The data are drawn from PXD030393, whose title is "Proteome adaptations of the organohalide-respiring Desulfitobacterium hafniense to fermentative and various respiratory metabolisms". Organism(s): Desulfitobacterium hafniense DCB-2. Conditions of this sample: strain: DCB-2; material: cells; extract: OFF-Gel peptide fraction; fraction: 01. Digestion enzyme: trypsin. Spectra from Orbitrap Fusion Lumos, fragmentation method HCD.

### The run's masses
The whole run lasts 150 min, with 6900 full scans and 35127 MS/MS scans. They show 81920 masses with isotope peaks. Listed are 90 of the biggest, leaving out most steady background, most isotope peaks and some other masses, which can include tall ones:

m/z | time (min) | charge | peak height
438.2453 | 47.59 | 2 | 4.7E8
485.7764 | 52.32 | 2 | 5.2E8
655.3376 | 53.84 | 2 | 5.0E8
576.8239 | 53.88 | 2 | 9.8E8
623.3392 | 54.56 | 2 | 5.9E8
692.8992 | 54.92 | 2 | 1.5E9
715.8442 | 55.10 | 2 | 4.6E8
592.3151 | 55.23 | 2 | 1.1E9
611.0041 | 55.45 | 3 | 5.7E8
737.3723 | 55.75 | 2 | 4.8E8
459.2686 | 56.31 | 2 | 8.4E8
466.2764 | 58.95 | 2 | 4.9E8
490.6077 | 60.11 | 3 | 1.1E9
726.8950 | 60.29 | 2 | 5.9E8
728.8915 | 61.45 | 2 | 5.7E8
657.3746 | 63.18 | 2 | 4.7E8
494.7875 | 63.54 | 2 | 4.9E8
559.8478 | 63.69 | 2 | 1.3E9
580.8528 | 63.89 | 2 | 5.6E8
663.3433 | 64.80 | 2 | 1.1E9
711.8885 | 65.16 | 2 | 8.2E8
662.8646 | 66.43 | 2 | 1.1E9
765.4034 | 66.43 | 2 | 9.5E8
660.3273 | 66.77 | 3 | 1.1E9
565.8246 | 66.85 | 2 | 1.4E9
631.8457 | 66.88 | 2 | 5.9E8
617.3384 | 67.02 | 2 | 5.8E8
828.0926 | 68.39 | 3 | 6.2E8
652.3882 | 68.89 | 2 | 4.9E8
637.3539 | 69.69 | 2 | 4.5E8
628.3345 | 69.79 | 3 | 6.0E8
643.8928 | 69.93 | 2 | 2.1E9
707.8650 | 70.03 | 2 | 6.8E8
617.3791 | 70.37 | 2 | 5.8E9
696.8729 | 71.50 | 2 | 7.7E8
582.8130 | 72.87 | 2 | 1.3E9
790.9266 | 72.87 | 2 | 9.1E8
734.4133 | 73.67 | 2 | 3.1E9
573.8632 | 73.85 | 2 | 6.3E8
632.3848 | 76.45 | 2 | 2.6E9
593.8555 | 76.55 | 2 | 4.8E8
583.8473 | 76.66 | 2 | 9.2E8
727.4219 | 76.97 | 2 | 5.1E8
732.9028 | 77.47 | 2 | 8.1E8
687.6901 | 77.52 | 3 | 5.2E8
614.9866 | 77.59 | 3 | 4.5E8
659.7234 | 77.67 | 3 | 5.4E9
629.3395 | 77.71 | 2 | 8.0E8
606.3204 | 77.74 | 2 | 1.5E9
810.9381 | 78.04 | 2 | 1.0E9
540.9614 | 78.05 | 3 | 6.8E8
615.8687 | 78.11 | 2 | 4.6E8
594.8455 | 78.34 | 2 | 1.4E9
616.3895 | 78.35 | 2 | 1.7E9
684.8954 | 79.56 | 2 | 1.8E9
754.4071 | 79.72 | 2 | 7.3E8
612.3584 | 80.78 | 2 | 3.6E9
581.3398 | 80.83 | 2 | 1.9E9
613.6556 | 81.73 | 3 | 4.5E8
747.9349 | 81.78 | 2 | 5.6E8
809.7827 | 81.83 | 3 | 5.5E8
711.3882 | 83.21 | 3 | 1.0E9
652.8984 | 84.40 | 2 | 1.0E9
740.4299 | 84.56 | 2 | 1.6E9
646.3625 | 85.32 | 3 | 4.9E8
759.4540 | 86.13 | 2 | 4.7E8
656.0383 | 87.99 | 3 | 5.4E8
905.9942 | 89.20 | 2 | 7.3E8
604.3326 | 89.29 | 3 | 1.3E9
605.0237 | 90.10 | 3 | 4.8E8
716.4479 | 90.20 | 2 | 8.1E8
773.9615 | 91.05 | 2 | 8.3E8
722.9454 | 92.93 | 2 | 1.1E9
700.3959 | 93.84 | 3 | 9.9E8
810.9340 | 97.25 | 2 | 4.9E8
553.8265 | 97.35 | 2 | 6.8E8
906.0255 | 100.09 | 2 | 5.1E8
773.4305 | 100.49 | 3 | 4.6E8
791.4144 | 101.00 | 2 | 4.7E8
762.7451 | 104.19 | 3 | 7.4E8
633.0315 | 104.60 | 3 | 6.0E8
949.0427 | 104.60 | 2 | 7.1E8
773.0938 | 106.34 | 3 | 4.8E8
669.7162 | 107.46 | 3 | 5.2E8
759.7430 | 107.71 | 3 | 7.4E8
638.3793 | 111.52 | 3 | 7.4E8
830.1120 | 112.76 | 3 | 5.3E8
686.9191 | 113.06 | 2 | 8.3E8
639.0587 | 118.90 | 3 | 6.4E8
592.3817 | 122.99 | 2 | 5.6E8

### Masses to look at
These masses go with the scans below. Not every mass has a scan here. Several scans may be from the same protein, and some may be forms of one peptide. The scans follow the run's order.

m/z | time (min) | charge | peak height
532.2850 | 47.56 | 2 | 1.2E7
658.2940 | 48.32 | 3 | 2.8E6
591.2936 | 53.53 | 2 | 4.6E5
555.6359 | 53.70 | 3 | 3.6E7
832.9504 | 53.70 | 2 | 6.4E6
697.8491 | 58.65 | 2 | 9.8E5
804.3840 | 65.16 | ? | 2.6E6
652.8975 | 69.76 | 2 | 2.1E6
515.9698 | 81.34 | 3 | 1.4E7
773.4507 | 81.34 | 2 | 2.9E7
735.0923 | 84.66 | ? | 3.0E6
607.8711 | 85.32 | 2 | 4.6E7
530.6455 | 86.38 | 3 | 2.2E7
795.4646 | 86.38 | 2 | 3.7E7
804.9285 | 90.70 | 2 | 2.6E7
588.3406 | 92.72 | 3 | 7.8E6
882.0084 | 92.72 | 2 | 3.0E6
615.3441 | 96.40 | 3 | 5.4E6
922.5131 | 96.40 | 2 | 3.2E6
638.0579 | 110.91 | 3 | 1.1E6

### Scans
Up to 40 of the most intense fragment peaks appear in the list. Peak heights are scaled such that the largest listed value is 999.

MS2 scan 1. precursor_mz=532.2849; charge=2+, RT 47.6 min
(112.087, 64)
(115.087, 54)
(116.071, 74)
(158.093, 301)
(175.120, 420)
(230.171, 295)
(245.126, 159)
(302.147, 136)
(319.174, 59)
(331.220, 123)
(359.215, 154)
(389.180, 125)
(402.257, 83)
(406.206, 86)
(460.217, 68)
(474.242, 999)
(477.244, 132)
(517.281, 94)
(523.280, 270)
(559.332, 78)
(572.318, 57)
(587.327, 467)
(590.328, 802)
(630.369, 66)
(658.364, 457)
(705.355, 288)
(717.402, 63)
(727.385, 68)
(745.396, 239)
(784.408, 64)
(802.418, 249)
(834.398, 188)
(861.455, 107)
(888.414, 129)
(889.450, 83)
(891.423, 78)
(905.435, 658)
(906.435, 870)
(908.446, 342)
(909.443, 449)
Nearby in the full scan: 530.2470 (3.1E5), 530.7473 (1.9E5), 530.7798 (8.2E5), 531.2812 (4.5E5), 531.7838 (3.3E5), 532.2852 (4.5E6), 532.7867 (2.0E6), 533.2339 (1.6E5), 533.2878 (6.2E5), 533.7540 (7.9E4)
Best hit: [TMT6plex]-EDIASGSR
Certainty: high, 99%
Lower-ranked matches: nothing close
Peaks accounted for:
mz,ion
112.087,imm(R-NH3)
158.093,y1-NH3
175.120,y1
230.171,tag ion
245.126,y2-NH3
302.147,y3-NH3
319.174,y3
331.220,a1
359.215,b1
389.180,y4-NH3
406.206,y4
460.217,y5-NH3
474.242,b2
477.244,y5
523.280,prec-H2O++
559.332,a3
572.318,y6-H2O
587.327,b3
590.328,y6
630.369,a4
658.364,b4
705.355,y7
717.402,a5
727.385,b5-H2O
745.396,b5
784.408,b6-H2O
802.418,b6
861.455,a7
889.450,b7

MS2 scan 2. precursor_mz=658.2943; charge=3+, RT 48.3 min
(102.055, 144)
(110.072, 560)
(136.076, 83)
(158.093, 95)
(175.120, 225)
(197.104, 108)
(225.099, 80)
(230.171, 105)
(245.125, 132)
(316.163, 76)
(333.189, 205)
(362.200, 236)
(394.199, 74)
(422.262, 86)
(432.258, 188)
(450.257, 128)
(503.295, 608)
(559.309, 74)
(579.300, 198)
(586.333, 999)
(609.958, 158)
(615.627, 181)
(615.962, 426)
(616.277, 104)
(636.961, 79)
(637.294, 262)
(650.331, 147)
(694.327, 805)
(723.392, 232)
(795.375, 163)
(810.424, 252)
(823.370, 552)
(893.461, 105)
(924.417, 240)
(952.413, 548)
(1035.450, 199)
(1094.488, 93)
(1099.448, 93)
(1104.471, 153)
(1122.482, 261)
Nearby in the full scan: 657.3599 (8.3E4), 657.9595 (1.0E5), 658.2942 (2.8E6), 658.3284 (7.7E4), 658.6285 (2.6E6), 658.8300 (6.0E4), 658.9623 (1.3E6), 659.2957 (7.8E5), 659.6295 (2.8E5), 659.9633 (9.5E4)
Best hit: [TMT6plex]-GYEDEEM[Oxidation]SHM[Oxidation]AVASR
Certainty: high, 99%
Lower-ranked matches: nothing close
Peaks accounted for:
mz,ion
102.055,imm(E)
110.072,imm(H)
136.076,imm(Y)
158.093,y1-NH3
175.120,y1
197.104,int(SH-CO)
225.099,int(SH)
230.171,tag ion
245.125,y2-NH3
316.163,y3-NH3
333.189,y3
362.200,y7-CH4SO++
394.199,y7++
422.262,a2
432.258,y4
450.257,b2
503.295,y5
579.300,b3
586.333,y6-CH4SO
636.961,prec-CH4SO+++
650.331,y6
694.327,b4
723.392,y7-CH4SO
795.375,a5
810.424,y8-CH4SO
823.370,b5
924.417,a6
952.413,b6
1035.450,b7-CH4SO
1099.448,b7
1122.482,b8-CH4SO

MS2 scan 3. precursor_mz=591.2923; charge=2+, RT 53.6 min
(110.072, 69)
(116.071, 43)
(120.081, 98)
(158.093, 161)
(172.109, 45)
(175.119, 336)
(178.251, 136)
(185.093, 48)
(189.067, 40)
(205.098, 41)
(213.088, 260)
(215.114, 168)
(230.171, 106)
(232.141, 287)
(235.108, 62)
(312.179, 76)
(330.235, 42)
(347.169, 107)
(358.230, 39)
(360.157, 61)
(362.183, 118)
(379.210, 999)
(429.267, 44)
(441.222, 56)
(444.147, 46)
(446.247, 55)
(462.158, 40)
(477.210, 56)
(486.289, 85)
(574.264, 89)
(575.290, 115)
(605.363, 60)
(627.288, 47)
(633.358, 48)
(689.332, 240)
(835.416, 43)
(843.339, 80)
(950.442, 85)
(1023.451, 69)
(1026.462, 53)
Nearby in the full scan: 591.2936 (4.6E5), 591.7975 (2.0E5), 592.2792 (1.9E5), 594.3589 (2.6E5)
Best hit: [TMT6plex]-GAAGFSDDGR
Certainty: high, 99%
Lower-ranked matches: nothing close
Peaks accounted for:
mz,ion
120.081,imm(F)
158.093,y1-NH3
175.119,y1
215.114,y2-NH3
230.171,tag ion
232.141,y2
330.235,a2
347.169,y3
358.230,b2
429.267,b3
486.289,b4
605.363,a5
633.358,b5
835.416,b7
950.442,b8

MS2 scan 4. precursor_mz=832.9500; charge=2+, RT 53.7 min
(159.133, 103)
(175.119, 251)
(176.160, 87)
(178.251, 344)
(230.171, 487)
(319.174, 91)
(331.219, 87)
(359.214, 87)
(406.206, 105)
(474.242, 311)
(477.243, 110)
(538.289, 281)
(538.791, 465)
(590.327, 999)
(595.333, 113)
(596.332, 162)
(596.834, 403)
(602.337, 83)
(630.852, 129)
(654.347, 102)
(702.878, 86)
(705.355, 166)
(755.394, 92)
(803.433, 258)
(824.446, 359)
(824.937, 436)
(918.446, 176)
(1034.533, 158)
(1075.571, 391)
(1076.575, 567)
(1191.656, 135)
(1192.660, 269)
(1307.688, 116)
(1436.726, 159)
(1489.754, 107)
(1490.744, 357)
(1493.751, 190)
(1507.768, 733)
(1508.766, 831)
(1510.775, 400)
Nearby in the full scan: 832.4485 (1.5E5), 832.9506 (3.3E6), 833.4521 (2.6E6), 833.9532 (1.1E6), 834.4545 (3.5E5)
Against scan 1, the neutral mass is about 601.33 Da heavier. The peaks in common include that scan's b1, b2, y1, y3, y4, y5, y6 and y7.
Best hit: [TMT6plex]-EDK[TMT6plex]EDIASGSR
Certainty: high, 99%
Lower-ranked matches: nothing close
Peaks accounted for:
mz,ion
175.119,y1
230.171,tag ion
319.174,y3
331.219,a1
359.214,b1
406.206,y4
474.242,b2
477.243,y5
538.289,b5++
590.327,y6
596.332,y9++
602.337,int(DK[TMT6plex]E)
705.355,y7
1075.571,b5
1191.656,y9

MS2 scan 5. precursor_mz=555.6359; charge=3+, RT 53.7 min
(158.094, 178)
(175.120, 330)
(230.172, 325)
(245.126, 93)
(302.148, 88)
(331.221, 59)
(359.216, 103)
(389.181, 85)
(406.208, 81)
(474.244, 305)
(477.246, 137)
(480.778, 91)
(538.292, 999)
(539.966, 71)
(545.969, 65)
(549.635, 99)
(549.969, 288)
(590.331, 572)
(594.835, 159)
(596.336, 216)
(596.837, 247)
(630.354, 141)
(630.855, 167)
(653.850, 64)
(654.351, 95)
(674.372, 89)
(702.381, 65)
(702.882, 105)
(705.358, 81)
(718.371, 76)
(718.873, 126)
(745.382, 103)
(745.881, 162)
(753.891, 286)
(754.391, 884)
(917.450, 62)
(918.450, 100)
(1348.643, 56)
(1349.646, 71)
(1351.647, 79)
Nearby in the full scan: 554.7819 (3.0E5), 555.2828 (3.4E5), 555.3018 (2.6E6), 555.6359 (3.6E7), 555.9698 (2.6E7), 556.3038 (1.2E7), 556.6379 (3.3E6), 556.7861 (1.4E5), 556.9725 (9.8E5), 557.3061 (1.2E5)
Same neutral mass as scan 4, in a different charge state and at about the same time. Recurring here: that scan's b2, b5++, y1, y4, y5, y6, y7 and y9++.
Best hit: [TMT6plex]-EDK[TMT6plex]EDIASGSR
Certainty: high, 99%
Lower-ranked matches: nothing close
Peaks accounted for:
mz,ion
158.094,y1-NH3
175.120,y1
230.172,tag ion
245.126,y2-NH3
302.148,y3-NH3
331.221,a1
359.216,b1
389.181,y4-NH3
406.208,y4
474.244,b2
477.246,y5
480.778,b4++
538.292,b5++
549.635,prec-H2O+++
590.331,y6
594.835,b6++
596.336,y9++
596.837,y9++ 13C
630.354,b7++
630.855,b7++ 13C
653.850,y10++
654.351,y10++ 13C
702.381,b9++
702.882,b9++ 13C
705.358,y7

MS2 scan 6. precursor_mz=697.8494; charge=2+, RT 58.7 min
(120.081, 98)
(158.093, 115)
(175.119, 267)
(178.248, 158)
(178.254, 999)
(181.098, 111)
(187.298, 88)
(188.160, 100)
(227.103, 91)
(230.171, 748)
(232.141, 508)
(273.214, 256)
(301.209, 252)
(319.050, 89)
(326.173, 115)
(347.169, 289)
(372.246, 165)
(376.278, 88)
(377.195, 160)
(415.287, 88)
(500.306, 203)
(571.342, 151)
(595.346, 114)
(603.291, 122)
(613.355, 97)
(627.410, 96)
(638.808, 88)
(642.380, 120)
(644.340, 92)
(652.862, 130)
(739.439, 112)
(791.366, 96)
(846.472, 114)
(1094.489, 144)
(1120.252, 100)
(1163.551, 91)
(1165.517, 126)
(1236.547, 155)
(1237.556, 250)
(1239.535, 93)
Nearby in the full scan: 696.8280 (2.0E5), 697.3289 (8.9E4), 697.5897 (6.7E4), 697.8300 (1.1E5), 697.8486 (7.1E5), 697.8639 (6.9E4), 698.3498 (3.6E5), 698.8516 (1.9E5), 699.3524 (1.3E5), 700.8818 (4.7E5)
Relative to scan 3, this peptide measures about 213.11 Da heavier. Recurring here: that scan's y1, y2 and y3. Shifted by that mass: scan 3's b2 to 571.342 (b5 here), b3 to 642.380 (b6 here), b5 to 846.472 (b8 here), b8 to 1163.551 (b11 here).
Best hit: [TMT6plex]-AAAGAAGFSDDGR
Certainty: high, 99%
Lower-ranked matches: nothing close
Peaks accounted for:
mz,ion
120.081,imm(F)
158.093,y1-NH3
175.119,y1
230.171,tag ion
232.141,y2
273.214,a1
301.209,b1
347.169,y3
372.246,b2
415.287,a3
500.306,b4
571.342,b5
642.380,b6
846.472,b8
1094.489,y12
1163.551,b11

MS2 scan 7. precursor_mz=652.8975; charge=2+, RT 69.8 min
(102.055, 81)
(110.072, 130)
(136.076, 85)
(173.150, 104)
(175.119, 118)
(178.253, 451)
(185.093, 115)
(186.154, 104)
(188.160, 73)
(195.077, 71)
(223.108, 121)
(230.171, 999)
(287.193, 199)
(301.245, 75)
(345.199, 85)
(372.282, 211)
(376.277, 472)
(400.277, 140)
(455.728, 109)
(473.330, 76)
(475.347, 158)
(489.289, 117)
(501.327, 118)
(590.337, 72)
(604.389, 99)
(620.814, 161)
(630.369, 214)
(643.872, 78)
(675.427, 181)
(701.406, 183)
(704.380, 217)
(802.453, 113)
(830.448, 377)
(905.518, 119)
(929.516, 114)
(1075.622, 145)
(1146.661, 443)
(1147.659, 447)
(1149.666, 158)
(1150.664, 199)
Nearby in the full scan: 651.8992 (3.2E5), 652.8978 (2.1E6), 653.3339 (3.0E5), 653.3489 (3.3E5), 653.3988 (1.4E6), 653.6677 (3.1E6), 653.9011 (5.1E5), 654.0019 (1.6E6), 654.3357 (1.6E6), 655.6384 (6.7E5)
Best hit: [TMT6plex]-GLTEAEVK[TMT6plex]
Certainty: high, 99%
Lower-ranked matches: nothing close
Peaks accounted for:
mz,ion
102.055,imm(E)
230.171,tag ion
287.193,b1
372.282,a2
376.277,y1
400.277,b2
473.330,a3
475.347,y2
501.327,b3
604.389,y3
630.369,b4
675.427,y4
701.406,b5
802.453,a6
830.448,b6
905.518,y6
929.516,b7

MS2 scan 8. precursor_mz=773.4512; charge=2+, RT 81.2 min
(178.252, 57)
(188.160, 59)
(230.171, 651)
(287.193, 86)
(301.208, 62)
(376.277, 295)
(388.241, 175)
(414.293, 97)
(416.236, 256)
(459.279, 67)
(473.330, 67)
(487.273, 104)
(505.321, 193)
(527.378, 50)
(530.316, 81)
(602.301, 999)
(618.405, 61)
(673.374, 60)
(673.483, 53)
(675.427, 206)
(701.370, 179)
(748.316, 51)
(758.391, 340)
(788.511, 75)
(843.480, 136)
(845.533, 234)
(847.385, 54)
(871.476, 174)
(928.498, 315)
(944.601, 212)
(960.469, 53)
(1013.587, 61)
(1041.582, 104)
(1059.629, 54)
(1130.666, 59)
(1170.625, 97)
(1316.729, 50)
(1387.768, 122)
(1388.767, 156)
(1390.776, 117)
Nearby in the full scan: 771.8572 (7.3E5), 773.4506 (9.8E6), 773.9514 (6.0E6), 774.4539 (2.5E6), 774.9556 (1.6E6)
Best hit: [TMT6plex]-GEADVGLGIEK[TMT6plex]
Certainty: high, 99%
Lower-ranked matches: nothing close
Peaks accounted for:
mz,ion
230.171,tag ion
287.193,b1
376.277,y1
388.241,a2
416.236,b2
459.279,a3
487.273,b3
505.321,y2
530.316,y8++
602.301,b4
618.405,y3
673.374,a5
675.427,y4
701.370,b5
758.391,b6
788.511,y5
843.480,a7
845.533,y6
871.476,b7
928.498,b8
944.601,y7
1013.587,a9
1041.582,b9
1059.629,y8
1130.666,y9
1170.625,b10

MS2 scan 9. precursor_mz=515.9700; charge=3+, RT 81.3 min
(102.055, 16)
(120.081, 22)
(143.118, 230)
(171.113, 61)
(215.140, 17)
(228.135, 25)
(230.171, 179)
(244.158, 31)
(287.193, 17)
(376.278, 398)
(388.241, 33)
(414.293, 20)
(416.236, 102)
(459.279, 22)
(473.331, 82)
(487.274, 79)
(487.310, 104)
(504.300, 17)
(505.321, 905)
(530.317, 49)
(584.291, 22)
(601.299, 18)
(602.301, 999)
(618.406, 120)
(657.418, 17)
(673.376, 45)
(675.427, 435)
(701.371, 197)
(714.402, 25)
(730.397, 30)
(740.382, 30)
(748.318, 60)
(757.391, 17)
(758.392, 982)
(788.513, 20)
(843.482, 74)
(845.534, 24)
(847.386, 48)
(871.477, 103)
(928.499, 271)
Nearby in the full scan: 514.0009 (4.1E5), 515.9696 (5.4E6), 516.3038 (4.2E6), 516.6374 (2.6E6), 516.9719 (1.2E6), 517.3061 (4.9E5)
The same neutral mass as scan 8, at another charge and at about the same time. The peaks in common include that scan's b8, y1, y2, y3, y4, y5, y6 and y8++.
Best hit: [TMT6plex]-GEADVGLGIEK[TMT6plex]
Certainty: high, 99%
Lower-ranked matches: nothing close
Peaks accounted for:
mz,ion
102.055,imm(E)
143.118,int(GL-CO)
171.113,int(GL)
228.135,int(GLG)
230.171,tag ion
244.158,y2-H2O++
287.193,b1
376.278,y1
388.241,a2
416.236,b2
459.279,a3
487.274,b3
487.310,y2-H2O
505.321,y2
530.317,y8++
584.291,b4-H2O
602.301,b4
618.406,y3
657.418,y4-H2O
673.376,a5
675.427,y4
701.371,b5
730.397,a6
740.382,b6-H2O
758.392,b6
788.513,y5
843.482,a7
845.534,y6
871.477,b7
928.499,b8

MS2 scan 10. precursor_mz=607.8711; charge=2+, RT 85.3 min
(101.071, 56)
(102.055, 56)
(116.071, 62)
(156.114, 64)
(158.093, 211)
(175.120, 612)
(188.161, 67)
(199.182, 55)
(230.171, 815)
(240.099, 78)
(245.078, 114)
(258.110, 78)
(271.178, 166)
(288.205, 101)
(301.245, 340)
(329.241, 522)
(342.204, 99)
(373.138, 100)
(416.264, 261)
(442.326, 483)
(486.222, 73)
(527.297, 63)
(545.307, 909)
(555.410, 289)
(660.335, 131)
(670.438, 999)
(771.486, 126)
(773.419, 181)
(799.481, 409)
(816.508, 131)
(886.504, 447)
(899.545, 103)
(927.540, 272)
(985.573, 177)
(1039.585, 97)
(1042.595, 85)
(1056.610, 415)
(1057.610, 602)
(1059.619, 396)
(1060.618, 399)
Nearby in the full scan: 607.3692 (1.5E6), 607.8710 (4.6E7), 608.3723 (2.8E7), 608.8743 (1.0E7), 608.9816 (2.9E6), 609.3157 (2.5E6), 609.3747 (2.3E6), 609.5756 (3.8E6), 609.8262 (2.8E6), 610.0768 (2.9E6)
Best hit: [TMT6plex]-VLLDEQLR
Certainty: high, 99%
Lower-ranked matches: nothing close
Peaks accounted for:
mz,ion
101.071,imm(Q)
102.055,imm(E)
158.093,y1-NH3
175.120,y1
230.171,tag ion
240.099,int(EQ-H2O)
245.078,int(DE)
258.110,int(EQ)
271.178,y2-NH3
288.205,y2
301.245,a1
329.241,b1
342.204,int(LLD)
373.138,int(DEQ)
416.264,y3
442.326,b2
486.222,int(LDEQ)
527.297,y4-H2O
545.307,y4
555.410,b3
660.335,y5
670.438,b4
771.486,a5
773.419,y6
799.481,b5
886.504,y7
899.545,a6
927.540,b6

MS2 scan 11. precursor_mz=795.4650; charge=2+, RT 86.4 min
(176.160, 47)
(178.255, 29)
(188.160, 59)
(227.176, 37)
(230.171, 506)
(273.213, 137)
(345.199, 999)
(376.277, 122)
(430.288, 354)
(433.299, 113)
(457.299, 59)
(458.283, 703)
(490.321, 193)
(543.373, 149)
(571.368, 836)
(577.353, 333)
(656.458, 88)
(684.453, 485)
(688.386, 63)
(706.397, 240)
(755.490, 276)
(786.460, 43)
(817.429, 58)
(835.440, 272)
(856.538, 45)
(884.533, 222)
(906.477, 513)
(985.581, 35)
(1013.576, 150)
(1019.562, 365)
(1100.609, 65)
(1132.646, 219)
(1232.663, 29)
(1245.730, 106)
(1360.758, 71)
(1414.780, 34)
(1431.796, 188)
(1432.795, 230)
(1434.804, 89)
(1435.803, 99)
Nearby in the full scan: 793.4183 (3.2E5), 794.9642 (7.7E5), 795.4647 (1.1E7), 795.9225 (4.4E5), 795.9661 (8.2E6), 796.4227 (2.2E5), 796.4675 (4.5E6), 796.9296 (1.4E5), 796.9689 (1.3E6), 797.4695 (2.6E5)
Best hit: [TMT6plex]-DILLAEESGGK[TMT6plex]
Certainty: high, 99%
Lower-ranked matches: nothing close
Peaks accounted for:
mz,ion
227.176,int(IL)
230.171,tag ion
345.199,b1
376.277,y1
430.288,a2
433.299,y2
458.283,b2
490.321,y3
543.373,a3
571.368,b3
577.353,y4
656.458,a4
684.453,b4
688.386,y5-H2O
706.397,y5
755.490,b5
786.460,prec-H2O++
817.429,y6-H2O
835.440,y6
856.538,a6
884.533,b6
906.477,y7
985.581,a7
1013.576,b7
1019.562,y8
1100.609,b8
1132.646,y9
1245.730,y10

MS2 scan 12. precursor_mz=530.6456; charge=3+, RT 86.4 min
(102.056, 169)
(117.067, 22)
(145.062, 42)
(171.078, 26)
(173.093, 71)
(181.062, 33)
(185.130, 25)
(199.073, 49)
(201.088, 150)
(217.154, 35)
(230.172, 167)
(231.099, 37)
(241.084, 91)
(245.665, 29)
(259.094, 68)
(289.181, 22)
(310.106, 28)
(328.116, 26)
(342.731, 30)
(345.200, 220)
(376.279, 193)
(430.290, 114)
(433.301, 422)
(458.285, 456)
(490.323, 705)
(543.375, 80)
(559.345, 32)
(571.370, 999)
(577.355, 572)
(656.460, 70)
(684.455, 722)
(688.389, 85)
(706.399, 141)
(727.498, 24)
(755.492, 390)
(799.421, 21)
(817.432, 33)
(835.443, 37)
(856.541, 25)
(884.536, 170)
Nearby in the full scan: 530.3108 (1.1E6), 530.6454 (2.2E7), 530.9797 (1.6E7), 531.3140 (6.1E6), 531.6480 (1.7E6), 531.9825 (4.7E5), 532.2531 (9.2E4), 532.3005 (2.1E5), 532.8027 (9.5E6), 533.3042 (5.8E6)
Same neutral mass as scan 11, at another charge and at about the same time. Recurring here: scan 11's b5, b6, y1, y2, y3, y4, y5 and y6.
Best hit: [TMT6plex]-DILLAEESGGK[TMT6plex]
Certainty: high, 99%
Lower-ranked matches: nothing close
Peaks accounted for:
mz,ion
102.056,imm(E)
117.067,int(SG-CO)
145.062,int(SG)
173.093,int(AE-CO)
185.130,int(LA)
201.088,int(AE)
217.154,y2++
230.172,tag ion
231.099,int(EE-CO)
241.084,int(EE-H2O)
245.665,y3++
259.094,int(EE)
289.181,y4++
345.200,b1
376.279,y1
430.290,a2
433.301,y2
458.285,b2
490.323,y3
543.375,a3
559.345,y4-H2O
571.370,b3
577.355,y4
656.460,a4
684.455,b4
688.389,y5-H2O
706.399,y5
727.498,a5
755.492,b5
817.432,y6-H2O
835.443,y6
856.541,a6
884.536,b6

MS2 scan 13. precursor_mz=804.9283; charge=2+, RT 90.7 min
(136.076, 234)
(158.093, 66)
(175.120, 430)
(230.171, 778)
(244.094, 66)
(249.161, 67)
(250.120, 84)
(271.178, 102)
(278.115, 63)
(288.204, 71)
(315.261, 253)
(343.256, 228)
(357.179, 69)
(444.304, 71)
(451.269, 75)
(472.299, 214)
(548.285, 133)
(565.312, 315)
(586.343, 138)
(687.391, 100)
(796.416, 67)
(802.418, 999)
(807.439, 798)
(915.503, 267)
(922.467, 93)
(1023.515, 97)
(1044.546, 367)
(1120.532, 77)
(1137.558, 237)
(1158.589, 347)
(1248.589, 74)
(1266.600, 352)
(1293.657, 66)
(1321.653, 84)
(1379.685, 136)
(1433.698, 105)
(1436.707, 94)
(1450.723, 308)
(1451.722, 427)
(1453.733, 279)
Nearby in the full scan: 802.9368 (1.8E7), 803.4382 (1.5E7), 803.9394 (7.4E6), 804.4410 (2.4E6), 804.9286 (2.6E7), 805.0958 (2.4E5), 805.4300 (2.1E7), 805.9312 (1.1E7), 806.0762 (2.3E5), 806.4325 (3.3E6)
Best hit: [TMT6plex]-IENTDLENYIR
Certainty: high, 99%
Lower-ranked matches: nothing close
Peaks accounted for:
mz,ion
136.076,imm(Y)
158.093,y1-NH3
175.120,y1
230.171,tag ion
244.094,int(EN)
250.120,int(NY-CO)
271.178,y2-NH3
278.115,int(NY)
288.204,y2
315.261,a1
343.256,b1
357.179,int(LEN)
444.304,a2
451.269,y3
472.299,b2
548.285,y4-NH3
565.312,y4
586.343,b3
687.391,b4
796.416,prec-NH3++
802.418,b5
807.439,y6
915.503,b6
922.467,y7
1023.515,y8
1044.546,b7
1120.532,y9-NH3
1137.558,y9
1158.589,b8
1248.589,y10-H2O
1266.600,y10
1293.657,a9
1321.653,b9

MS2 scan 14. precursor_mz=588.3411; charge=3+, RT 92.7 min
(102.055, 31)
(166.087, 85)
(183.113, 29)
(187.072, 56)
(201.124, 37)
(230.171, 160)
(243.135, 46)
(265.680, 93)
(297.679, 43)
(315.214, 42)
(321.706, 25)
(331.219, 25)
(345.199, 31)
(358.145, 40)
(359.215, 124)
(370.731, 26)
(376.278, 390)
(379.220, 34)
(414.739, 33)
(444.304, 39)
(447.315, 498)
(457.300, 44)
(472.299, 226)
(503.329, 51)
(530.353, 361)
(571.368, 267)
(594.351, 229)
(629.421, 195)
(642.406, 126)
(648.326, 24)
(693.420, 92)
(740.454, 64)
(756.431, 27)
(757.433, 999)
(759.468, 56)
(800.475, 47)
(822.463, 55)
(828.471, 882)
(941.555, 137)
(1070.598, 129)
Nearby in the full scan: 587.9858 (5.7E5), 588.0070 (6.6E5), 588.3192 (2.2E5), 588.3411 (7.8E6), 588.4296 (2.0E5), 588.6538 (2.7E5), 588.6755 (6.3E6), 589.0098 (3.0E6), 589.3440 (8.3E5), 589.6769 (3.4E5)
Best hit: [TMT6plex]-EIVADAIEVM[Oxidation]AK[TMT6plex]
Certainty: high, 99%
Lower-ranked matches: nothing close
Peaks accounted for:
mz,ion
102.055,imm(E)
187.072,int(AD)
230.171,tag ion
243.135,int(IE)
265.680,y3-CH4SO++
297.679,y3++
331.219,a1
359.215,b1
376.278,y1
444.304,a2
447.315,y2
472.299,b2
530.353,y3-CH4SO
571.368,b3
594.351,y3
629.421,y4-CH4SO
642.406,b4
693.420,y4
757.433,b5
800.475,a6
822.463,y5
828.471,b6
941.555,b7
1070.598,b8

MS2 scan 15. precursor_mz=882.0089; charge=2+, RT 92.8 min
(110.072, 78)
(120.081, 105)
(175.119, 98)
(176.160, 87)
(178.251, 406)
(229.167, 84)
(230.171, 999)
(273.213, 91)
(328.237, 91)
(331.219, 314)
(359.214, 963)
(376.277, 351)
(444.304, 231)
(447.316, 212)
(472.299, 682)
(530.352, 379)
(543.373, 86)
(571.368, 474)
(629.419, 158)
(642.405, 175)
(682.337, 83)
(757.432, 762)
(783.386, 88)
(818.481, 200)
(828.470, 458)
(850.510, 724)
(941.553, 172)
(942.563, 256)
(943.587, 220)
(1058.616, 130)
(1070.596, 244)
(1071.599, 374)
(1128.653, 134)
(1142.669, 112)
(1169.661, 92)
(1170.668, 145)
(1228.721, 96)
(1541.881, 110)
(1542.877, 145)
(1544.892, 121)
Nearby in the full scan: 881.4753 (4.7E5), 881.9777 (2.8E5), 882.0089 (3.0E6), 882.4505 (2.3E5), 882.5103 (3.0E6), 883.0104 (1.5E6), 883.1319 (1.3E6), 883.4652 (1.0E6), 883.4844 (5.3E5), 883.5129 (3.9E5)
The same neutral mass as scan 14, in a different charge state and at about the same time. Recurring here: that scan's b3, b4, b5, b6, b7, b8, y1 and y2.
Best hit: [TMT6plex]-EIVADAIEVM[Oxidation]AK[TMT6plex]
Certainty: high, 99%
Lower-ranked matches: nothing close
Peaks accounted for:
mz,ion
230.171,tag ion
331.219,a1
359.214,b1
376.277,y1
444.304,a2
447.316,y2
472.299,b2
530.352,y3-CH4SO
543.373,a3
571.368,b3
629.419,y4-CH4SO
642.405,b4
757.432,b5
828.470,b6
941.553,b7
1070.596,b8
1128.653,y9-CH4SO
1169.661,b9

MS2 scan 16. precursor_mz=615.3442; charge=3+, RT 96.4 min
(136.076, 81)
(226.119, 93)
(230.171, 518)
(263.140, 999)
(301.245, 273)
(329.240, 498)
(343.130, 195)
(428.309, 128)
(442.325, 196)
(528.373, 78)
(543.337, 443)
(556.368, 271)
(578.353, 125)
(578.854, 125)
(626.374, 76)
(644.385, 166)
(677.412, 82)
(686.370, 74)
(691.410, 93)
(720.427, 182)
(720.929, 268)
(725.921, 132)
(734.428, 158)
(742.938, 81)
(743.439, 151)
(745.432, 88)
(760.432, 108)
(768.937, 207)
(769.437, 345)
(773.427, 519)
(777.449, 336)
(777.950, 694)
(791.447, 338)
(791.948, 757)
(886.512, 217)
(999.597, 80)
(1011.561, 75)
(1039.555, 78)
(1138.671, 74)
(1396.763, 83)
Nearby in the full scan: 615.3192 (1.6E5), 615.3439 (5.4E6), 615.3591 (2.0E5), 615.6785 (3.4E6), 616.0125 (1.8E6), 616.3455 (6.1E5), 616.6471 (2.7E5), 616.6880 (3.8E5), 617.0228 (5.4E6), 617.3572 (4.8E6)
Best hit: [TMT6plex]-VVDTEIIRPQSNPF
Certainty: high, 99%
Lower-ranked matches: nothing close
Peaks accounted for:
mz,ion
226.119,int(PQ)
230.171,tag ion
263.140,y2
301.245,a1
329.240,b1
428.309,b2
543.337,b3
578.353,b8++
578.854,b8++ 13C
626.374,b4-H2O
644.385,b4
734.428,b11++
745.432,a5
773.427,b5
791.447,b12++
886.512,b6
999.597,b7
1138.671,b8-NH3

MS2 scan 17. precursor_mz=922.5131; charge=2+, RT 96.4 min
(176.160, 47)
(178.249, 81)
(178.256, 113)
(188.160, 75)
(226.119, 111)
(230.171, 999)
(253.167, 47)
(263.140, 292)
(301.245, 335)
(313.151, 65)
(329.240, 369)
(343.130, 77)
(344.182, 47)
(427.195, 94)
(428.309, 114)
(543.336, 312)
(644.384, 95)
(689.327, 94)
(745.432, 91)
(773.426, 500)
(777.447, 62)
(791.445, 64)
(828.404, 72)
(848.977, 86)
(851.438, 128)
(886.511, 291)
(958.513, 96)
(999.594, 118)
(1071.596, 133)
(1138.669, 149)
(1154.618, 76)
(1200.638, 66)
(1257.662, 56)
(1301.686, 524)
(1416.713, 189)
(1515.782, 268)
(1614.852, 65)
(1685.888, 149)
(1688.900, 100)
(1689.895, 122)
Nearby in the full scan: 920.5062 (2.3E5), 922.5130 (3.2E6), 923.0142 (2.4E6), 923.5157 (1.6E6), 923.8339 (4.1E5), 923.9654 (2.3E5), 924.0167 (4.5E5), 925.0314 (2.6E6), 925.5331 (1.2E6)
The same neutral mass as scan 16, in a different charge state and at about the same time. Recurring here: scan 16's b2, b3, b4, b5, b6, b7, b12++ and y2.
Best hit: [TMT6plex]-VVDTEIIRPQSNPF
Certainty: high, 99%
Lower-ranked matches: nothing close
Peaks accounted for:
mz,ion
226.119,int(PQ)
230.171,tag ion
263.140,y2
301.245,a1
313.151,int(PQS)
329.240,b1
344.182,int(TEI)
427.195,int(PQSN)
428.309,b2
543.336,b3
644.384,b4
689.327,y6
745.432,a5
773.426,b5
791.445,b12++
828.404,y7-NH3
886.511,b6
958.513,y8
999.594,b7
1071.596,y9
1138.669,b8-NH3
1200.638,y10
1301.686,y11
1416.713,y12
1515.782,y13

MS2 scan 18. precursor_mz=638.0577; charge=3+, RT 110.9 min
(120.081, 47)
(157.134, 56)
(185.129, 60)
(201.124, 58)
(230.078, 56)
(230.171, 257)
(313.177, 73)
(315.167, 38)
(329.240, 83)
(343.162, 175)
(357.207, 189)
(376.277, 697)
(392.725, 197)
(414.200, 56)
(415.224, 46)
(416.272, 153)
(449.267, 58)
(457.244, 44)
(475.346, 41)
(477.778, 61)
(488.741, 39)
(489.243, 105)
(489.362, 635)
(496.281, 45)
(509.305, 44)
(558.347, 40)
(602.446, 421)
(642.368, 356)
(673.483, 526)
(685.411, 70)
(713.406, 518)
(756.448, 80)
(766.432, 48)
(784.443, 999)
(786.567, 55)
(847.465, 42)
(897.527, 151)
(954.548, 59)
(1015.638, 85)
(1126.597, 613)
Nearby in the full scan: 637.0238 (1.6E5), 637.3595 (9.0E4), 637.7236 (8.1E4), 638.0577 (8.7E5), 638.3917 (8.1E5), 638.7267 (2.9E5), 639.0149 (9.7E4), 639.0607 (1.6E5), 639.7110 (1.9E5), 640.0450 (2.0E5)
Best hit: [TMT6plex]-VSPEAALGGDIALLK[TMT6plex]
Certainty: high, 99%
Lower-ranked matches: nothing close
Peaks accounted for:
mz,ion
157.134,int(AL-CO)
185.129,int(AL)
230.078,int(GGD)
230.171,tag ion
329.240,b1
343.162,int(LGGD)
376.277,y1
416.272,b2
489.362,y2
602.446,y3
642.368,b4
673.483,y4
685.411,a5
713.406,b5
756.448,a6
766.432,b6-H2O
784.443,b6
786.567,y5
897.527,b7
954.548,b8
1015.638,y8
1126.597,b10

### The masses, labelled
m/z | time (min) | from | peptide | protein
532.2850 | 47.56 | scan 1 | [TMT6plex]-EDIASGSR | pyrC
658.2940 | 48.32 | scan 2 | [TMT6plex]-GYEDEEM[Oxidation]SHM[Oxidation]AVASR | DNA binding domain protein, excisionase family (B8FWR4)
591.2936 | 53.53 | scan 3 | [TMT6plex]-GAAGFSDDGR | pyrC
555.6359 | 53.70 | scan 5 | [TMT6plex]-EDK[TMT6plex]EDIASGSR | pyrC
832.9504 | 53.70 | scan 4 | [TMT6plex]-EDK[TMT6plex]EDIASGSR | pyrC
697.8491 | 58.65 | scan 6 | [TMT6plex]-AAAGAAGFSDDGR | pyrC
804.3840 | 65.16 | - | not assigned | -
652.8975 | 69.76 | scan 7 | [TMT6plex]-GLTEAEVK[TMT6plex] | pyrC
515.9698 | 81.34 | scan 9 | [TMT6plex]-GEADVGLGIEK[TMT6plex] | DNA binding domain protein, excisionase family (B8FWR4)
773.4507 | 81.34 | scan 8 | [TMT6plex]-GEADVGLGIEK[TMT6plex] | DNA binding domain protein, excisionase family (B8FWR4)
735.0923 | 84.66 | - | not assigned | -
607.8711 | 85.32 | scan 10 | [TMT6plex]-VLLDEQLR | DNA binding domain protein, excisionase family (B8FWR4)
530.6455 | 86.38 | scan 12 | [TMT6plex]-DILLAEESGGK[TMT6plex] | pyrC
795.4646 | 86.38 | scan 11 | [TMT6plex]-DILLAEESGGK[TMT6plex] | pyrC
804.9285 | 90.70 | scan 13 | [TMT6plex]-IENTDLENYIR | DNA binding domain protein, excisionase family (B8FWR4)
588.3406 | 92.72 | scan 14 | [TMT6plex]-EIVADAIEVM[Oxidation]AK[TMT6plex] | ilvD
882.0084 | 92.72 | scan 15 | [TMT6plex]-EIVADAIEVM[Oxidation]AK[TMT6plex] | ilvD
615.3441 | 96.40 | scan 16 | [TMT6plex]-VVDTEIIRPQSNPF | ilvD
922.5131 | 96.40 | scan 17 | [TMT6plex]-VVDTEIIRPQSNPF | ilvD
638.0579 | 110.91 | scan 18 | [TMT6plex]-VSPEAALGGDIALLK[TMT6plex] | ilvD

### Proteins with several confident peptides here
- Scans 1, 3, 4, 5, 6, 7, 11 and 12: 6 peptides of Dihydroorotase (pyrC, B8FT12). These scans cover residues 35-42, 77-87, 150-162 and 225-235 of its 434 residues.
- Scans 2, 8, 9, 10 and 13: 4 peptides of DNA binding domain protein, excisionase family (Dhaf_4561, B8FWR4). These scans cover residues 42-52, 223-230, 241-255 and 259-269 of its 335 residues.
- Scans 14, 15, 16, 17 and 18: 3 peptides of Dihydroxy-acid dehydratase (ilvD, B8FU95). These scans cover residues 95-106, 354-367 and 479-493 of its 563 residues.